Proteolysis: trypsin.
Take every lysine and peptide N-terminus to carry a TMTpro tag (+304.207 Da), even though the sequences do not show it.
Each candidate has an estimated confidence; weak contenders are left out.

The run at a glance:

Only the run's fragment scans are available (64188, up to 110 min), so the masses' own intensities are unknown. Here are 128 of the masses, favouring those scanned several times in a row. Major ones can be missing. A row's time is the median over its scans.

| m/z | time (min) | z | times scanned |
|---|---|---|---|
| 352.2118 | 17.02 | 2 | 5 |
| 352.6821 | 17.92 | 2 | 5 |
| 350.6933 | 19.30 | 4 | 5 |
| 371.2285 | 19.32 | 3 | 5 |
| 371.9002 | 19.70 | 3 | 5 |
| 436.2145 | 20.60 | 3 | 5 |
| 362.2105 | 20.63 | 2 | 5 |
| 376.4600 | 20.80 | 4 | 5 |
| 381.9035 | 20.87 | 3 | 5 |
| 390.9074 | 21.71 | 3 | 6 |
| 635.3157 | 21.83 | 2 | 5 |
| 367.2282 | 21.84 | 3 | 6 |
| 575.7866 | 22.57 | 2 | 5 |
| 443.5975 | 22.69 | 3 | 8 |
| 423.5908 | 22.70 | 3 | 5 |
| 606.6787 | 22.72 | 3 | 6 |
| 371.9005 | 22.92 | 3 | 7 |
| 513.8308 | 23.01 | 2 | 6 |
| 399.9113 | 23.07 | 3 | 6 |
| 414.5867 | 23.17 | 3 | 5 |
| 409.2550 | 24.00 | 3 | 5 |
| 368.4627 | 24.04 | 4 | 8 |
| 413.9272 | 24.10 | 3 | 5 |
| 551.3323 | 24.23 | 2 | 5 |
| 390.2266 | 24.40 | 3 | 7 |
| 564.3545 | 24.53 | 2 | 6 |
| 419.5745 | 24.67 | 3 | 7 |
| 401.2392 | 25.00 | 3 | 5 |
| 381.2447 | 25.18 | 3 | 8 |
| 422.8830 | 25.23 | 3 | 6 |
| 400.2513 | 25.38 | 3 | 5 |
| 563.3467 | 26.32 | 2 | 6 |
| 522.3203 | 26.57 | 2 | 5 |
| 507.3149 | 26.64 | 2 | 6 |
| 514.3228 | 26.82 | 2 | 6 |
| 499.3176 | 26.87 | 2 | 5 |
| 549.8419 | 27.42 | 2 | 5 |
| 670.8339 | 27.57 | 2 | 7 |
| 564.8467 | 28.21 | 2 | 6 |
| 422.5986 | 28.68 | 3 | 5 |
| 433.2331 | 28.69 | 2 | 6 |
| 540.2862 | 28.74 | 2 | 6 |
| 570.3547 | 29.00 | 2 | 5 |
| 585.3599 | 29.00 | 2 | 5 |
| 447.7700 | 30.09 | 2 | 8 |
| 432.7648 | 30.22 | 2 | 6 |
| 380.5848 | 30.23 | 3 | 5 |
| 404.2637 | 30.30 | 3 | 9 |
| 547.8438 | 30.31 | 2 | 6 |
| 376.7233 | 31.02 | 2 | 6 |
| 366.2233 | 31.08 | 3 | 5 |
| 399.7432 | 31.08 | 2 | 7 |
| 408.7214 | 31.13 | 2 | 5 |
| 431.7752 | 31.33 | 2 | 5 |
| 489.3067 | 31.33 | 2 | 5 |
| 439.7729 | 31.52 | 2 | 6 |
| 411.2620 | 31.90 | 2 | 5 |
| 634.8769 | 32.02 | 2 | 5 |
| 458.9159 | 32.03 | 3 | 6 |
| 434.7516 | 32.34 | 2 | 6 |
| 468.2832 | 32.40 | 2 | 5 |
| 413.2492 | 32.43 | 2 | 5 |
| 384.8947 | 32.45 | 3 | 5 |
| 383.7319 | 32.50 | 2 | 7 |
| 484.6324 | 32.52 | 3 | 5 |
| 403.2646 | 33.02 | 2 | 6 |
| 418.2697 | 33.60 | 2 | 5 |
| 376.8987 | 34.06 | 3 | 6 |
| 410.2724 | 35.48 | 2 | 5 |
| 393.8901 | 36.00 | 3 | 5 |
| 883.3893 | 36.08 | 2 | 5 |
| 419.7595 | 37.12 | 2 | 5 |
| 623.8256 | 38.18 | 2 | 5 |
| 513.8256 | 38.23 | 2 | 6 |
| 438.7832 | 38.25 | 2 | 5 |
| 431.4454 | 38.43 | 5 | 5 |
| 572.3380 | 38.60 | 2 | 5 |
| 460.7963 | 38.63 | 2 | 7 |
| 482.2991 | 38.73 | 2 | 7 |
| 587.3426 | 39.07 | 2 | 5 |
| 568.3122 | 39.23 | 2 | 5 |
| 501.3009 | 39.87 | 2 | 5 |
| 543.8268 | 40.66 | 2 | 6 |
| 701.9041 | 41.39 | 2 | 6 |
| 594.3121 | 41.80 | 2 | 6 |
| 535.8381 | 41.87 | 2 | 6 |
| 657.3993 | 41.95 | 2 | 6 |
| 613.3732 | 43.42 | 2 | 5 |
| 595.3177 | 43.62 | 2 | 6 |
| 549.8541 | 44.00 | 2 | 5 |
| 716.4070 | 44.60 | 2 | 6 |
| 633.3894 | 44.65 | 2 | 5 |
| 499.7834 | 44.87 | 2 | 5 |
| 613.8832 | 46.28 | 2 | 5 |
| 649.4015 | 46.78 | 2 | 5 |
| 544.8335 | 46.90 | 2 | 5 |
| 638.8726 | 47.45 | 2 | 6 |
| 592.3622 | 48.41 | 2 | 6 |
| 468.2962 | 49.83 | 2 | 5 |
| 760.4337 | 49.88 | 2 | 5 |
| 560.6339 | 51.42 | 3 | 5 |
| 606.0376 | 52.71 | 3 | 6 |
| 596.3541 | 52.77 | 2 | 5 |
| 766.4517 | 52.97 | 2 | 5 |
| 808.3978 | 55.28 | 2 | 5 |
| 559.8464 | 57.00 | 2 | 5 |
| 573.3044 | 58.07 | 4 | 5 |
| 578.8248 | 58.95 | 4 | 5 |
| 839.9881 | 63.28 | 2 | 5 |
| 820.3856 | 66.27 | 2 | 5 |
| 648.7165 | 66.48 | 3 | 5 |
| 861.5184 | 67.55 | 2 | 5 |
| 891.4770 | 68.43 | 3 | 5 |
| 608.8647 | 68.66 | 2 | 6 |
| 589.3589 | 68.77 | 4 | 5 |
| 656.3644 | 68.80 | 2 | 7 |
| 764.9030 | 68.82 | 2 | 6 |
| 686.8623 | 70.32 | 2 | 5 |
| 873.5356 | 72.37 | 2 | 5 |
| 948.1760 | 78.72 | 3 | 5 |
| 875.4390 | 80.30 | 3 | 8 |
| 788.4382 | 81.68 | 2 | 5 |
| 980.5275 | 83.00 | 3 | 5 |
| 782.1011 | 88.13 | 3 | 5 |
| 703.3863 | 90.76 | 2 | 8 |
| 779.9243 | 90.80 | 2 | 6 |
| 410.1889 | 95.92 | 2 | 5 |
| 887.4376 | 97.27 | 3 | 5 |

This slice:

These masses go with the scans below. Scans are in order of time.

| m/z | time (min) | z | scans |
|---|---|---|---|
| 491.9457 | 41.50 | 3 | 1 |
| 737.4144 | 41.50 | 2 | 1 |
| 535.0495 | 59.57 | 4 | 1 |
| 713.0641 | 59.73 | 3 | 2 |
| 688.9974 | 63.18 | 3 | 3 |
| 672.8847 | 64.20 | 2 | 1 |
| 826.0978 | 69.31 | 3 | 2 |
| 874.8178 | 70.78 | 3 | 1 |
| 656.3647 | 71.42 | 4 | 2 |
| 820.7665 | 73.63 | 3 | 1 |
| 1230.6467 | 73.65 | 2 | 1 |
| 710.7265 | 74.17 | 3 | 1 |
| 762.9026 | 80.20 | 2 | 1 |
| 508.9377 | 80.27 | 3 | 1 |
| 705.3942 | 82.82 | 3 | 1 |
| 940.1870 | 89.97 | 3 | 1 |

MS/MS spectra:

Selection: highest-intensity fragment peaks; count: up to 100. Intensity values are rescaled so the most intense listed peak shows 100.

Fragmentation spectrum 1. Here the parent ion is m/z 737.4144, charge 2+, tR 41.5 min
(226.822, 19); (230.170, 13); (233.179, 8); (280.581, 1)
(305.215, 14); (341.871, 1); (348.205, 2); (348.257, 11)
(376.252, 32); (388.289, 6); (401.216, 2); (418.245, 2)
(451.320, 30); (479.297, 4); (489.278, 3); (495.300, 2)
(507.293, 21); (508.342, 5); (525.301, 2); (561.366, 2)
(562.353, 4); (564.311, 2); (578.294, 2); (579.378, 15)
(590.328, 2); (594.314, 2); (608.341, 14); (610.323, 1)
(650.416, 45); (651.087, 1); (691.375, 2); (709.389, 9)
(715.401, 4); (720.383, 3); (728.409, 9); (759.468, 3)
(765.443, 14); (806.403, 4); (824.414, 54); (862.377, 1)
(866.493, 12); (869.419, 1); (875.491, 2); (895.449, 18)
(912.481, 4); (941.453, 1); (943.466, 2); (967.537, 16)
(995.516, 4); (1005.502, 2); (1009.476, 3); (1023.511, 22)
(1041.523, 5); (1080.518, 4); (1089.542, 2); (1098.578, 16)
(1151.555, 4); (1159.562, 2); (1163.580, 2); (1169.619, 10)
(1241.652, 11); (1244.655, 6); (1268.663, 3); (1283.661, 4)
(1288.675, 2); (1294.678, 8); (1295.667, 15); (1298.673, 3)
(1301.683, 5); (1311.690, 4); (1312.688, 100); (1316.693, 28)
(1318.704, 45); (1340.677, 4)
Possible sequences:
- AMTTDAQK | 99%
Annotation: y1 451.32; y2 579.38; y3 650.42; y4 765.44; y5 866.49; y6 967.54; y7 1098.58; b1 376.25; b2 507.29; b3 608.34; b4 709.39; b5 824.41; b6 895.45; b7 1023.51; y2-H2O 561.37; y2-NH3 562.35; b2-H2O 489.28; b3-H2O 590.33; b4-H2O 691.38; b5-H2O 806.40; b7-H2O 1005.50; a1 348.26; a2 479.30; a7 995.52; precursor-H2O²⁺ 728.41; intact tag 305.22

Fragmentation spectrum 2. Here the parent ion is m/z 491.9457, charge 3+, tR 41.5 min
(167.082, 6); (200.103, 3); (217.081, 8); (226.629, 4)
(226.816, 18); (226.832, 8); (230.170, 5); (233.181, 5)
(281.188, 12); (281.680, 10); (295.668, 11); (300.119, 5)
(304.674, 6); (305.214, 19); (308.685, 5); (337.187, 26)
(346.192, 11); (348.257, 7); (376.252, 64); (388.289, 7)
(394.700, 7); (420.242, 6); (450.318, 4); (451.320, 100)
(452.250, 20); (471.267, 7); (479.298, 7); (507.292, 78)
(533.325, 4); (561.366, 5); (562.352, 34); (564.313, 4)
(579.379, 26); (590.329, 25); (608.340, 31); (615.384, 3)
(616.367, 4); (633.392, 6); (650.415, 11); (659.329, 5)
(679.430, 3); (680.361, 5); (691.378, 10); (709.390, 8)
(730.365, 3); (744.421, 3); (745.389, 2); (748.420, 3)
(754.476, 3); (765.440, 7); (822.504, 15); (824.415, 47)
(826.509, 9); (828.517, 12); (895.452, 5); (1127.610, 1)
The same neutral mass as scan 1, at another charge and at about the same time. Recurring here: that scan's b3, b4, b5, b6, y1, y2, y3 and y4.
Possible sequences:
- AMTTDAQK | 99%
Annotation: y1 451.32; y2 579.38; y3 650.42; y4 765.44; b1 376.25; b2 507.29; b3 608.34; b4 709.39; b5 824.42; b6 895.45; y2-H2O 561.37; y2-NH3 562.35; y2-NH3²⁺ 281.68; y3-NH3 633.39; y4-NH3 748.42; b3-H2O 590.33; b4-H2O 691.38; a1 348.26; a2 479.30; int. AQ 200.10; int. TD 217.08; intact tag 305.21

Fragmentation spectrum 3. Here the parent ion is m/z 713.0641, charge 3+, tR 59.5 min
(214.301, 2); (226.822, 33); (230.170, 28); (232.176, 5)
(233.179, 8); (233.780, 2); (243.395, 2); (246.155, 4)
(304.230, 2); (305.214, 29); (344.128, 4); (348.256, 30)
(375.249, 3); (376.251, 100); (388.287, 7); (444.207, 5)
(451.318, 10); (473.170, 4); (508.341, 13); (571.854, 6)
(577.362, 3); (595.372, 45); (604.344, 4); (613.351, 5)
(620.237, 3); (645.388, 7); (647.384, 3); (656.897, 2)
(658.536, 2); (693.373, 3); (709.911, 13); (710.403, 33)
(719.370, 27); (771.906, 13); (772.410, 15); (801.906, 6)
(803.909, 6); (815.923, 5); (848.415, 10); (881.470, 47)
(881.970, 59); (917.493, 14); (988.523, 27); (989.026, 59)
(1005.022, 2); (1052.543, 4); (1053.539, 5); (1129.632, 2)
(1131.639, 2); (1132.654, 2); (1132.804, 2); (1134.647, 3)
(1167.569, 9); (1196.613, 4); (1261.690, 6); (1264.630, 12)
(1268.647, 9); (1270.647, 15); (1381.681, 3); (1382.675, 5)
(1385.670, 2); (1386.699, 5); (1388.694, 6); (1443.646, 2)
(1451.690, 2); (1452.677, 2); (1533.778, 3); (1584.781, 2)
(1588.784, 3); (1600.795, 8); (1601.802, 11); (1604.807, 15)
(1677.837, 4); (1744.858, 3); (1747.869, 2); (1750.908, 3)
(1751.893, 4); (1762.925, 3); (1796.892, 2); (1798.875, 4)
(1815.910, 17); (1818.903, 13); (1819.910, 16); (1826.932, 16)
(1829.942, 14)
Possible sequences:
- APMDEFKDSGK | 99%
Annotation: y1 451.32; y2 508.34; y3 595.37; y4 710.40; y5²⁺ 571.85; y6²⁺ 645.39; y7²⁺ 709.91; y10²⁺ 881.47; b1 376.25; b3 604.34; b4 719.37; b5 848.42; b8²⁺ 771.91; y3-H2O 577.36; y4-NH3 693.37; a1 348.26; int. PMD 344.13; int. PMDE 473.17; int. PMDEF 620.24; int. PMDEFK 1052.54; intact tag 305.21; b8²⁺+i 772.41; y10²⁺+i 881.97; int. PMDEFK+i 1053.54

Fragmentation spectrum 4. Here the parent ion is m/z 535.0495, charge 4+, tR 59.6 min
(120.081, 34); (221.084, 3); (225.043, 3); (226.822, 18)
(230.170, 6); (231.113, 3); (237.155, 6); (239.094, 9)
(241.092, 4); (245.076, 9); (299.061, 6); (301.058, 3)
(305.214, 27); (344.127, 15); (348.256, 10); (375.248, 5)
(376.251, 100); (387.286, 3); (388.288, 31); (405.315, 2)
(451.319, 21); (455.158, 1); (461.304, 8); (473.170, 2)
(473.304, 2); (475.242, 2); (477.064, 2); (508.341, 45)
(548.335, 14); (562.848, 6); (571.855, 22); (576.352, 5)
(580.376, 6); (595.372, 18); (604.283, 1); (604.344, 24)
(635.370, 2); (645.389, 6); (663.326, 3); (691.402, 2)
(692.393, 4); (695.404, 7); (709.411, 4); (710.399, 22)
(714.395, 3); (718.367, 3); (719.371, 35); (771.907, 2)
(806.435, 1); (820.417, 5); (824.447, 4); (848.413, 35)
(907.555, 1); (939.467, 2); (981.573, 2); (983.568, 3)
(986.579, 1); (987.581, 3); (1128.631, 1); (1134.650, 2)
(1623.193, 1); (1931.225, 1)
The same neutral mass as scan 3, at another charge and at about the same time. The peaks in common include scan 3's b5, b8²⁺, y1, y2, y3, y4, y5²⁺ and y6²⁺.
Possible sequences:
- APMDEFKDSGK | 99%
Annotation: y1 451.32; y2 508.34; y3 595.37; y4 710.40; y5²⁺ 571.86; y6²⁺ 645.39; b1 376.25; b2 473.30; b3 604.34; b4 719.37; b5 848.41; b7²⁺ 714.40; b8²⁺ 771.91; y4-H2O 692.39; y5-H2O²⁺ 562.85; a1 348.26; a3 576.35; a5 820.42; int. DE 245.08; int. PMD 344.13; int. PMDE 473.17; int. KD 548.34; int. FK 580.38; int. KDS 635.37; int. FKD 695.40; int. DEFK 824.45; imm(F) 120.08; intact tag 305.21

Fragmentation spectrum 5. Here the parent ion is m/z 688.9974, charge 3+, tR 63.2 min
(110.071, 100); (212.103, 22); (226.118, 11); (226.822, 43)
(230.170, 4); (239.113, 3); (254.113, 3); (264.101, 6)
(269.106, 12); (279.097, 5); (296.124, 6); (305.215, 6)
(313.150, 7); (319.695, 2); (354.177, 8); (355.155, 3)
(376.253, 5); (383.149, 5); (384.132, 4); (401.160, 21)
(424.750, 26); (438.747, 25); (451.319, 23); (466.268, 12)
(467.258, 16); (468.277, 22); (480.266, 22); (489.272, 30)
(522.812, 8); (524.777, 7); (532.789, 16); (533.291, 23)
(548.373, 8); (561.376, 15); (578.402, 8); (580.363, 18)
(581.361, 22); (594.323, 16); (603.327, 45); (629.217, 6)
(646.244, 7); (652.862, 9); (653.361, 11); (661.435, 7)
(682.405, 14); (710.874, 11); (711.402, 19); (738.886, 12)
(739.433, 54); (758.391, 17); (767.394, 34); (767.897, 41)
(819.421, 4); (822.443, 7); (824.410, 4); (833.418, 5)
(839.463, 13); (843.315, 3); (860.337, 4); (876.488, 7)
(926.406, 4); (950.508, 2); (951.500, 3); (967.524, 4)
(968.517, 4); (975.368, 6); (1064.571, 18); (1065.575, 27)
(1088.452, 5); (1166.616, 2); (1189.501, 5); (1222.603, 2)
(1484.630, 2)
Possible sequences:
- YITGHTLDVN[Deamidated]GGMHMN | 99%
Annotation: y2 264.10; y3 401.16; y6 646.24; y8 860.34; y9 975.37; y10 1088.45; y11 1189.50; y14 1484.63; b1 468.28; b2 581.36; b3 682.41; b4 739.43; b5 876.49; b5²⁺ 438.75; b6²⁺ 489.27; b8²⁺ 603.33; b9²⁺ 652.86; b11²⁺ 738.89; b12²⁺ 767.39; y3-H2O 383.15; y3-NH3 384.13; y6-NH3 629.22; y8-NH3 843.32; b6-H2O²⁺ 480.27; b8-H2O²⁺ 594.32; b12-H2O²⁺ 758.39; b13-NH3²⁺ 824.41; int. HT 239.11; int. MH 269.11; imm(H) 110.07; intact tag 305.22; b9²⁺+i 653.36; b12²⁺+i 767.90

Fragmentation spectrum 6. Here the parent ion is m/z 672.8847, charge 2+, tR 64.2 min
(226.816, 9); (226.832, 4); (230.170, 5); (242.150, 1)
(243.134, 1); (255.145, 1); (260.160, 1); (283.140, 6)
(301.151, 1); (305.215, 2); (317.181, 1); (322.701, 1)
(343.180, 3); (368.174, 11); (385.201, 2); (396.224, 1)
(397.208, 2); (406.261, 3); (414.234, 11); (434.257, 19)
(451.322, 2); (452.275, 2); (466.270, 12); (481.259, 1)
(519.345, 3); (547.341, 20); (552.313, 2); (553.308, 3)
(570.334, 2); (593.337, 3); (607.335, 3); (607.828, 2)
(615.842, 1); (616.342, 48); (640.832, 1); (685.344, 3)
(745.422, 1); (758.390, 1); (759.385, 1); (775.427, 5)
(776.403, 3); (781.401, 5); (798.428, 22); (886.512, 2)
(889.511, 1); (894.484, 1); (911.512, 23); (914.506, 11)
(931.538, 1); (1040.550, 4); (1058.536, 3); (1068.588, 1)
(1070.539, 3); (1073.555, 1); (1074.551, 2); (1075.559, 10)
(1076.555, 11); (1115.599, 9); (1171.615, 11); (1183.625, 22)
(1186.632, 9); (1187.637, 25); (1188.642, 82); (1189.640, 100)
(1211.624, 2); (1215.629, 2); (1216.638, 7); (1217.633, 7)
Possible sequences:
- EIPMRPGQL | 99%
Annotation: y2 260.16; y3 317.18; y4 414.23; y5 570.33; y7 798.43; y8 911.51; b1 434.26; b2 547.34; b4 775.43; b5 931.54; b5²⁺ 466.27; b8²⁺ 607.34; y2-H2O 242.15; y2-NH3 243.13; y4-H2O 396.22; y4-NH3 397.21; y5-NH3 553.31; y7-NH3 781.40; y8-NH3 894.48; b5-NH3 914.51; b7-NH3 1068.59; a1 406.26; a2 519.35; int. PGQ 283.14; int. PMR 385.20; intact tag 305.22

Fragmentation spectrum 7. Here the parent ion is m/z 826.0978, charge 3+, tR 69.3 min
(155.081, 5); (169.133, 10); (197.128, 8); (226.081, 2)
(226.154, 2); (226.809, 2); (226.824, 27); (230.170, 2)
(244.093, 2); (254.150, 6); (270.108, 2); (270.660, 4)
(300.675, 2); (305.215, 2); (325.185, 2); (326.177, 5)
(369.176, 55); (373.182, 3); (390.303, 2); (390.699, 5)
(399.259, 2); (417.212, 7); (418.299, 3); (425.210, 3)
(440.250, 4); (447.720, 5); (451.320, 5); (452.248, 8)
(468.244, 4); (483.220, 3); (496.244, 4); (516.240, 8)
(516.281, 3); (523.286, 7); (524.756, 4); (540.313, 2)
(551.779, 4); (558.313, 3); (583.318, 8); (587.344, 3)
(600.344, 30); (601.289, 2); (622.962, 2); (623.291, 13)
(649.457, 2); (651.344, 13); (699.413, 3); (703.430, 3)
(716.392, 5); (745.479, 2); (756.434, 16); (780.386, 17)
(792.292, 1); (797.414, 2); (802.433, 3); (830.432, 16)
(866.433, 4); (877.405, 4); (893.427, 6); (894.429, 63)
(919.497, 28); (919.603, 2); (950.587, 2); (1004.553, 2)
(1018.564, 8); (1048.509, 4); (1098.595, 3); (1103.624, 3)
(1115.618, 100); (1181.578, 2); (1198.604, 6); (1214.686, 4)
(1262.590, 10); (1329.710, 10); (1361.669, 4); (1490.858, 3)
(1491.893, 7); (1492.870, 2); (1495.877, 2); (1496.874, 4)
Possible sequences:
- M[Oxidation]AQENPGVDVPVYGVPINTR | 99%
Annotation: y5 600.34; y5²⁺ 300.68; y6 699.41; y7 756.43; y8 919.50; y9 1018.56; y10 1115.62; y10²⁺ 558.31; y11 1214.69; y12 1329.71; b1 452.25; b2 523.29; b3 651.34; b4 780.39; b5 894.43; b7 1048.51; b9 1262.59; b10 1361.67; y3-NH3 373.18; y5-NH3 583.32; y10-NH3 1098.60; b3-CH4SO 587.34; b4-CH4SO 716.39; b5-CH4SO 830.43; b5-NH3 877.41; b9-CH4SO 1198.60; a5 866.43; int. PG 155.08; int. VP-CO 169.13; int. VP 197.13; int. EN-H2O 226.08; int. EN 244.09; int. PGV 254.15; int. PIN 325.19; int. PGVD 369.18; int. PVYG 417.21; int. PGVDV 468.24; int. PVYGV 516.28; intact tag 305.22
Likely also present: LEGVTAEVVK, charge 2, m/z 827.01; its peaks: y1 451.32; y3 649.46; b4 703.43; y6 950.59; b7 1004.55; b8 1103.62

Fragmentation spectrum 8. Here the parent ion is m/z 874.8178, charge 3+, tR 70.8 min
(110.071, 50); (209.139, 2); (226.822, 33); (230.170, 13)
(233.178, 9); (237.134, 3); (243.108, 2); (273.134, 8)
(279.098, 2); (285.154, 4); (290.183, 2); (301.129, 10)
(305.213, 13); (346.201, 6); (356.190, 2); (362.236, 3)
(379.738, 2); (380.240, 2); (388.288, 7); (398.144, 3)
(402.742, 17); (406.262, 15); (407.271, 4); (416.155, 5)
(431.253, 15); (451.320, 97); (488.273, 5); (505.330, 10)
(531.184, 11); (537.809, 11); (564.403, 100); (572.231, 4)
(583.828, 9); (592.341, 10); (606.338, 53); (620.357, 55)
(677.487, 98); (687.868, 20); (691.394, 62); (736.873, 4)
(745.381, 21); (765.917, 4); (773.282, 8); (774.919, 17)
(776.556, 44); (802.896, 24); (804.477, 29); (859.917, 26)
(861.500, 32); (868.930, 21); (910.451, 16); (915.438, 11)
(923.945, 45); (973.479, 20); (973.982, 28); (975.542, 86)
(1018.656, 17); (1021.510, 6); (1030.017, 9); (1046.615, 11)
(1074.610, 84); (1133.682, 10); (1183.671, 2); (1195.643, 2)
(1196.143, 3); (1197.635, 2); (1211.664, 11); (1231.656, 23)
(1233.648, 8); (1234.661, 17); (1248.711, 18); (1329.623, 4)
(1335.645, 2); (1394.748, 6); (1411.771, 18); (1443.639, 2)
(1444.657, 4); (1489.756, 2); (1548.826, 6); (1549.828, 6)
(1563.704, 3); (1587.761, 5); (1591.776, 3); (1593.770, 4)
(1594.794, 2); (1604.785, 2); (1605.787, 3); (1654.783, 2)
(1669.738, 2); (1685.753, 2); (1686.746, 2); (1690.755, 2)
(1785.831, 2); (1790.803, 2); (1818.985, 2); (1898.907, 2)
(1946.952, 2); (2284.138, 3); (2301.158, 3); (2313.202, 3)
Possible sequences:
- TVDALGNVHYDDNQVILK | 99%
Annotation: y1 451.32; y2 564.40; y3 677.49; y4 776.56; y6 1018.66; y7 1133.68; y8 1248.71; y9 1411.77; y10 1548.83; y10²⁺ 774.92; b1 406.26; b2 505.33; b3 620.36; b4 691.39; b5 804.48; b6 861.50; b7 975.54; b8 1074.61; b9 1211.66; b9²⁺ 606.34; b10²⁺ 687.87; b11 1489.76; b11²⁺ 745.38; b12 1604.79; b12²⁺ 802.90; b13²⁺ 859.92; b14²⁺ 923.95; b15²⁺ 973.48; b16²⁺ 1030.02; y9-NH3 1394.75; y10-H2O²⁺ 765.92; b11-NH3²⁺ 736.87; b12-NH3 1587.76; b14-NH3²⁺ 915.44; b16-NH3²⁺ 1021.51; a8 1046.62; a9 1183.67; int. VH-CO 209.14; int. VH 237.13; int. NQ 243.11; int. HY-CO 273.13; int. YD 279.10; int. LGN 285.15; int. HY 301.13; int. ALGN 356.19; int. HYD 416.16; int. HYDD 531.18; imm(H) 110.07; intact tag 305.21; b15²⁺+i 973.98; y10+i 1549.83; b12+i 1605.79

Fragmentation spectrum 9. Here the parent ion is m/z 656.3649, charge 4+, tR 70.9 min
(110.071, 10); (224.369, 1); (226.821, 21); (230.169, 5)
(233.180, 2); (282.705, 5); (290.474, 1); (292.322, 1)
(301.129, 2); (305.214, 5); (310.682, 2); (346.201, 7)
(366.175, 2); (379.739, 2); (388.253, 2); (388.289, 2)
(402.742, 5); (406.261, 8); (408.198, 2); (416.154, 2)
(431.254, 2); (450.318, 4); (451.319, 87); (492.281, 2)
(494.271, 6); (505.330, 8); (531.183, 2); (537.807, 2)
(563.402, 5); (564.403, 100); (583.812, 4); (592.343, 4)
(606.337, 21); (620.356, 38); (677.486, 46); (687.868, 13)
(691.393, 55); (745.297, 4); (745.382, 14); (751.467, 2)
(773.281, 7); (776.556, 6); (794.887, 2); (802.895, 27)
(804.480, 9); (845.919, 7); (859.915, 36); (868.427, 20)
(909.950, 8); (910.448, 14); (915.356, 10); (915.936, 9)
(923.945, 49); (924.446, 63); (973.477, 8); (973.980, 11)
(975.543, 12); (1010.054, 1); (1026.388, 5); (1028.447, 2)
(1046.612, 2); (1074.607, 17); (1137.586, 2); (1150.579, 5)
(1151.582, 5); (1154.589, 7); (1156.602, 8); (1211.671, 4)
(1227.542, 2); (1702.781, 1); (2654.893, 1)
Same neutral mass as scan 8, in a different charge state and at about the same time. Recurring here: that scan's b12²⁺, b13²⁺, b14²⁺, b15²⁺, y1, y2, y3 and y4.
Possible sequences:
- TVDALGNVHYDDNQVILK | 99%
Annotation: y1 451.32; y2 564.40; y2²⁺ 282.71; y3 677.49; y4 776.56; b1 406.26; b2 505.33; b3 620.36; b4 691.39; b5 804.48; b7 975.54; b8 1074.61; b9 1211.67; b9²⁺ 606.34; b10²⁺ 687.87; b11²⁺ 745.38; b12²⁺ 802.90; b13²⁺ 859.92; b14²⁺ 923.95; b15²⁺ 973.48; a8 1046.61; int. HY 301.13; int. GNVH 408.20; int. HYD 416.15; int. HYDD 531.18; imm(H) 110.07; intact tag 305.21; b14²⁺+i 924.45; b15²⁺+i 973.98

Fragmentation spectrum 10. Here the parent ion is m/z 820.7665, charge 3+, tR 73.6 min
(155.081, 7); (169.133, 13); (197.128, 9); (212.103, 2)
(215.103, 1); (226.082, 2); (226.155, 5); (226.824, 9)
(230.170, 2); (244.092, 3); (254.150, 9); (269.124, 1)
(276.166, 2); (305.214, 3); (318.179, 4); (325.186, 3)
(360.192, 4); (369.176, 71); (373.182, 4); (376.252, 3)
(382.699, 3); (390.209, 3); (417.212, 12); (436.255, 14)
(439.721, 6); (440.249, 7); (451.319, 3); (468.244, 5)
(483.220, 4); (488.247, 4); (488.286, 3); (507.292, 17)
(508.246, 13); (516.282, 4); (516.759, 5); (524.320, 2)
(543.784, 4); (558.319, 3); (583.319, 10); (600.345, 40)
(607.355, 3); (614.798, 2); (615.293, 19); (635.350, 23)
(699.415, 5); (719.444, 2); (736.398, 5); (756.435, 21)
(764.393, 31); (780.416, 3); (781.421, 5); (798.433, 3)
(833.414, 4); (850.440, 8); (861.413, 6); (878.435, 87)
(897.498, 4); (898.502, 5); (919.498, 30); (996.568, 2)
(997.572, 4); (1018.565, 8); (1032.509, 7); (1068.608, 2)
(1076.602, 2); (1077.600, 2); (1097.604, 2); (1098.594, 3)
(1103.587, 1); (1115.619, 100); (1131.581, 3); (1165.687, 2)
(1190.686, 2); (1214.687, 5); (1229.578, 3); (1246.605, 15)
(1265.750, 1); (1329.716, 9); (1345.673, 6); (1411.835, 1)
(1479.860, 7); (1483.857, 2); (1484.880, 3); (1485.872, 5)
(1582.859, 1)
Against scan 7, this peptide measures about 15.99 Da lighter. The peaks in common include scan 7's y6, y7, y8, y9, y10, y10²⁺, y11 and y12. Shifted by that mass: scan 7's b1 to 436.26, b2 to 507.29, b3 to 635.35, b4 to 764.39, b5 to 878.44.
Possible sequences:
- MAQENPGVDVPVYGVPINTR | 99%
Annotation: y2 276.17; y3 390.21; y5 600.35; y6 699.42; y7 756.44; y8 919.50; y9 1018.57; y10 1115.62; y10²⁺ 558.32; y11 1214.69; y12 1329.72; y15 1582.86; b1 436.26; b2 507.29; b3 635.35; b4 764.39; b5 878.44; b7 1032.51; b8 1131.58; b9 1246.61; b10 1345.67; y3-NH3 373.18; y5-NH3 583.32; y10-H2O 1097.60; y10-NH3 1098.59; b5-NH3 861.41; b9-NH3 1229.58; a3 607.36; a4 736.40; a5 850.44; a8 1103.59; int. PG 155.08; int. VP-CO 169.13; int. VP 197.13; int. NP 212.10; int. VD 215.10; int. EN-H2O 226.08; int. EN 244.09; int. PGV 254.15; int. NPG 269.12; int. PIN 325.19; int. PVY 360.19; int. PGVD 369.18; int. PVYG 417.21; int. PGVDV 468.24; int. PVYGV 516.28; intact tag 305.21

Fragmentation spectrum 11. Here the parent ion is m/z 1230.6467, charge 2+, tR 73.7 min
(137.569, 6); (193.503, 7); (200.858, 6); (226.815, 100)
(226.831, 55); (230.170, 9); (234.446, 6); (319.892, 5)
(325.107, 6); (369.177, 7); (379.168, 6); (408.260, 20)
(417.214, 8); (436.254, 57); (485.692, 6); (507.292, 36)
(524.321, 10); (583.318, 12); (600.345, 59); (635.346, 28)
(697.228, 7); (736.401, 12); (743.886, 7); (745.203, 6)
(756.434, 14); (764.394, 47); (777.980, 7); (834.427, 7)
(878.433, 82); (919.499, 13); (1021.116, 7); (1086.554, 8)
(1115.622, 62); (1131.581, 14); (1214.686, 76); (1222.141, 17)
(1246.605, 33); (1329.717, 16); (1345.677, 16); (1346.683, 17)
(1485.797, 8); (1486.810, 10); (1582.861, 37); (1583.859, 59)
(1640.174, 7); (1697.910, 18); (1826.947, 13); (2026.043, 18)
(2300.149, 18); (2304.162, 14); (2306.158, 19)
Same neutral mass as scan 10, in a different charge state and at about the same time. The peaks in common include scan 10's b10, y5, y7, y8, y10, y11, y12 and y15.
Possible sequences:
- MAQENPGVDVPVYGVPINTR | 99%
Annotation: y5 600.35; y7 756.43; y8 919.50; y10 1115.62; y11 1214.69; y12 1329.72; y14 1485.80; y15 1582.86; b1 436.25; b2 507.29; b3 635.35; b4 764.39; b5 878.43; b8 1131.58; b9 1246.61; b10 1345.68; y5-NH3 583.32; a1 408.26; a4 736.40; precursor-NH3²⁺ 1222.14; int. PGVD 369.18; int. PVYG 417.21; b10+i 1346.68; y14+i 1486.81; y15+i 1583.86

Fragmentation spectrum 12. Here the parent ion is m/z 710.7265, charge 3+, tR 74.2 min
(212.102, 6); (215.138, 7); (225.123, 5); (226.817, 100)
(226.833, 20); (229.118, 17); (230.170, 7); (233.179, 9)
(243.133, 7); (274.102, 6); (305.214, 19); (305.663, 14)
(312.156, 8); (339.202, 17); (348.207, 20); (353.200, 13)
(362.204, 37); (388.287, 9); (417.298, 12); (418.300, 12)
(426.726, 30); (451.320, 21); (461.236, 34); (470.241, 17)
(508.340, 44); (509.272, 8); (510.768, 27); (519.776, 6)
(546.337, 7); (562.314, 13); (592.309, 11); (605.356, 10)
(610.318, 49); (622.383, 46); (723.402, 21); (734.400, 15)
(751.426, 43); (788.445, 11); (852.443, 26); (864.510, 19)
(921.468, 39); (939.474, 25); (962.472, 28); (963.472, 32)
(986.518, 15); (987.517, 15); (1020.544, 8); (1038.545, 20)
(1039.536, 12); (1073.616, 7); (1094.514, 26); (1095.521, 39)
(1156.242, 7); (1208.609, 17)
Possible sequences:
- GM[Oxidation]TLESVVELENGK | 99%
Annotation: y1 451.32; y2 508.34; y3 622.38; y4 751.43; y5 864.51; b2 509.27; b3 610.32; b4 723.40; b5 852.44; b6 939.47; b7 1038.55; y3-NH3 605.36; y4-NH3 734.40; b3-H2O 592.31; b5-CH4SO 788.45; b6-H2O 921.47; b8-CH4SO 1073.62; intact tag 305.21

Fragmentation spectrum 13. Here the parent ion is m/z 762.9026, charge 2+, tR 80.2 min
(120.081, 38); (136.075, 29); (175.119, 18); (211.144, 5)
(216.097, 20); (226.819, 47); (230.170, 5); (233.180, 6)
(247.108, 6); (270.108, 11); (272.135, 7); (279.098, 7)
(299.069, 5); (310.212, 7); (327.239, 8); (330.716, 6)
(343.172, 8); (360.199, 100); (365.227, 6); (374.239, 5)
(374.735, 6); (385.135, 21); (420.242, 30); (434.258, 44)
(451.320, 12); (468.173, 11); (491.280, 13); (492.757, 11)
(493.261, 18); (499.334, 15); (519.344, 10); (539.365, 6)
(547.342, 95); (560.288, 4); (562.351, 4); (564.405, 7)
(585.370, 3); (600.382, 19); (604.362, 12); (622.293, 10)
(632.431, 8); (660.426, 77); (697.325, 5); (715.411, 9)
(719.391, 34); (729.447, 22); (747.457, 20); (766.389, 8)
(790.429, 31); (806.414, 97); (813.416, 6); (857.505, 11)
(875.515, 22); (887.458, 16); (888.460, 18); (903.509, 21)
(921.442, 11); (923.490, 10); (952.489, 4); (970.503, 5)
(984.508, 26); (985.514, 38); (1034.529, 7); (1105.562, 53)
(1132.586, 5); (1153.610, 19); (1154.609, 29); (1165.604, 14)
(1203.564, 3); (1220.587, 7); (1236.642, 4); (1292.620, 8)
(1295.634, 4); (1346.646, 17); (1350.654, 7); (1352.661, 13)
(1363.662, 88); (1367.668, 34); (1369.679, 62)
Possible sequences:
- DAIDALFDANR | 99%
Annotation: y1 175.12; y3 360.20; y5 622.29; y7 806.41; y8 921.44; y9 1034.53; y10 1105.56; b1 420.24; b2 491.28; b3 604.36; b4 719.39; b5 790.43; b6 903.51; b8 1165.60; b9 1236.64; y2-NH3 272.14; y3-NH3 343.17; a6 875.52; imm(F) 120.08

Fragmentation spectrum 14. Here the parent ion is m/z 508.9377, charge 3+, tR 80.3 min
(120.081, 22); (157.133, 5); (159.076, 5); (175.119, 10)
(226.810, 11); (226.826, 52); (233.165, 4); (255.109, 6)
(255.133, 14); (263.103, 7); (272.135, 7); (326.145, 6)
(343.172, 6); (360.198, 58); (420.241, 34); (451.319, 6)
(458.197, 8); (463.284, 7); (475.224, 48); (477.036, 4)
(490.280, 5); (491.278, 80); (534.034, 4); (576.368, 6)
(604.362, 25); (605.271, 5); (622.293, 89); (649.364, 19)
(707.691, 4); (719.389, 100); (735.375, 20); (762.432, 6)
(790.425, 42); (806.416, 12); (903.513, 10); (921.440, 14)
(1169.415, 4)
Same neutral mass as scan 13, in a different charge state and at about the same time. The peaks in common include scan 13's b4, b5, b6, y1, y3, y5, y7 and y8.
Possible sequences:
- DAIDALFDANR | 99%
Annotation: y1 175.12; y3 360.20; y4 475.22; y5 622.29; y6 735.38; y7 806.42; y8 921.44; b1 420.24; b2 491.28; b3 604.36; b4 719.39; b5 790.43; b6 903.51; y2-NH3 272.14; y3-NH3 343.17; y4-NH3 458.20; y5-NH3 605.27; a2 463.28; a3 576.37; a5 762.43; int. FD 263.10; imm(F) 120.08

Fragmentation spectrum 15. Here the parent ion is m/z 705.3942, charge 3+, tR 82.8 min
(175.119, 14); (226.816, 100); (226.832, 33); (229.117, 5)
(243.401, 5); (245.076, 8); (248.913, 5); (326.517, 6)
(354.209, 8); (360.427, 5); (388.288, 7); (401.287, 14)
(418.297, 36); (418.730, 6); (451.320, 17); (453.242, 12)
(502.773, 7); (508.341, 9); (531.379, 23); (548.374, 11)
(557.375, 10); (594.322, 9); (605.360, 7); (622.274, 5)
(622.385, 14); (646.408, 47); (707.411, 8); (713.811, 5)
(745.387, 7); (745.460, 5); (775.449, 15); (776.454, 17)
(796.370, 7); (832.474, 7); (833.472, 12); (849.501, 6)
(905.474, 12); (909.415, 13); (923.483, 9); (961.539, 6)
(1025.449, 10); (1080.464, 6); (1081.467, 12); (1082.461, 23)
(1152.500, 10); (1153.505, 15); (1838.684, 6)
Compared with scan 12, this peptide measures about 16.00 Da lighter. The peaks in common include that scan's y1, y2 and y3. Shifted by that mass: scan 12's b3 to 594.32, b4 to 707.41, b6 to 923.48.
Possible sequences:
- GMTLESVVELENGK | 90%
Annotation: y1 451.32; y2 508.34; y3 622.39; b3 594.32; b4 707.41; b6 923.48; y3-NH3 605.36; b6-H2O 905.47

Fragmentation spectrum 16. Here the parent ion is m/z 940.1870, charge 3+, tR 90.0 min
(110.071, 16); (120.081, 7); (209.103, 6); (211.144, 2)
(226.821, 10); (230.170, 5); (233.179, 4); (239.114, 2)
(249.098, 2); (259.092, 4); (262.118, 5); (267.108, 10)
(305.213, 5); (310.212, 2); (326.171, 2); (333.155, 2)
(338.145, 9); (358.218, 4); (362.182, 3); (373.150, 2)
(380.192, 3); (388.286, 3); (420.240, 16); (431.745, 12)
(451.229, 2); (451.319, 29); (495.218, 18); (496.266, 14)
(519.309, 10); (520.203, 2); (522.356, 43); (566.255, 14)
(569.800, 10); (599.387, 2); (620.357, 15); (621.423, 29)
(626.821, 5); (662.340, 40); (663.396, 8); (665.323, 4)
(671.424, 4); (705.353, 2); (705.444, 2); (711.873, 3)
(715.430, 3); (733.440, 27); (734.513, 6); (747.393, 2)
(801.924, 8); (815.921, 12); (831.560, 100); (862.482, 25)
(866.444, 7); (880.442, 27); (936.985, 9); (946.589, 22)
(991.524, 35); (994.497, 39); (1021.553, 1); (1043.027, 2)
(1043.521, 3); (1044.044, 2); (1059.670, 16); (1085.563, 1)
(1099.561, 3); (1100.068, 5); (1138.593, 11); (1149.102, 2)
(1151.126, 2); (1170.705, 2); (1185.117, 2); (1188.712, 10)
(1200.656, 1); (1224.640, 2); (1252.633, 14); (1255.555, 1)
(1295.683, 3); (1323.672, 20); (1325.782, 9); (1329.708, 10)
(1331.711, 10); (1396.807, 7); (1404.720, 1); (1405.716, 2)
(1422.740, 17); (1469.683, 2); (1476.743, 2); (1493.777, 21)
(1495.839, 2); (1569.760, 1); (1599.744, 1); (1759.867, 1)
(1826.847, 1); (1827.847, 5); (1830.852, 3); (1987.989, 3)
Possible sequences:
- DVTIEEFNAVAHELDPIVAK | 99%
Annotation: y1 451.32; y2 522.36; y3 621.42; y4 734.51; y5 831.56; y6 946.59; y7 1059.67; y8 1188.71; y9 1325.78; y9²⁺ 663.40; y10 1396.81; b1 420.24; b2 519.31; b3 620.36; b4 733.44; b5 862.48; b6 991.52; b7 1138.59; b8 1252.63; b9 1323.67; b10 1422.74; b11 1493.78; b12²⁺ 815.92; b13 1759.87; b13²⁺ 880.44; b14²⁺ 936.99; b15 1987.99; b15²⁺ 994.50; b16²⁺ 1043.03; b17²⁺ 1099.56; b18²⁺ 1149.10; y8-H2O 1170.71; b4-H2O 715.43; b10-H2O 1404.72; b10-NH3 1405.72; b11-NH3 1476.74; a4 705.44; a8 1224.64; a9 1295.68; int. AH 209.10; int. PI 211.14; int. HE-CO 239.11; int. HE-H2O 249.10; int. EE 259.09; int. FN 262.12; int. HE 267.11; int. PIV 310.21; int. LDP 326.17; int. FNA 333.16; int. AHE 338.15; int. HEL-H2O 362.18; int. HEL 380.19; int. AHEL 451.23; int. HELD 495.22; int. EEFN 520.20; imm(H) 110.07; imm(F) 120.08; intact tag 305.21; b16²⁺+i 1043.52; b17²⁺+i 1100.07

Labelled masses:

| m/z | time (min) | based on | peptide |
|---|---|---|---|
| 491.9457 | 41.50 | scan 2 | AMTTDAQK |
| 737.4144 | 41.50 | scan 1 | AMTTDAQK |
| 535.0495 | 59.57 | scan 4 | APMDEFKDSGK |
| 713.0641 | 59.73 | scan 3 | APMDEFKDSGK |
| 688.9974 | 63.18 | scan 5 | YITGHTLDVN[Deamidated]GGMHMN |
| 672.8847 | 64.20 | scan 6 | EIPMRPGQL |
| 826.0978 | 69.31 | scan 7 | M[Oxidation]AQENPGVDVPVYGVPINTR |
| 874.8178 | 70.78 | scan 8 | TVDALGNVHYDDNQVILK |
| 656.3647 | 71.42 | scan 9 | TVDALGNVHYDDNQVILK |
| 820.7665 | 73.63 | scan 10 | MAQENPGVDVPVYGVPINTR |
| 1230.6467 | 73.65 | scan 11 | MAQENPGVDVPVYGVPINTR |
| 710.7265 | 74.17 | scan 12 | GM[Oxidation]TLESVVELENGK |
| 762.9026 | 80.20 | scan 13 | DAIDALFDANR |
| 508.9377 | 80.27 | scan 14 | DAIDALFDANR |
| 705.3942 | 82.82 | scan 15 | GMTLESVVELENGK |
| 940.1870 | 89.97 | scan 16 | DVTIEEFNAVAHELDPIVAK |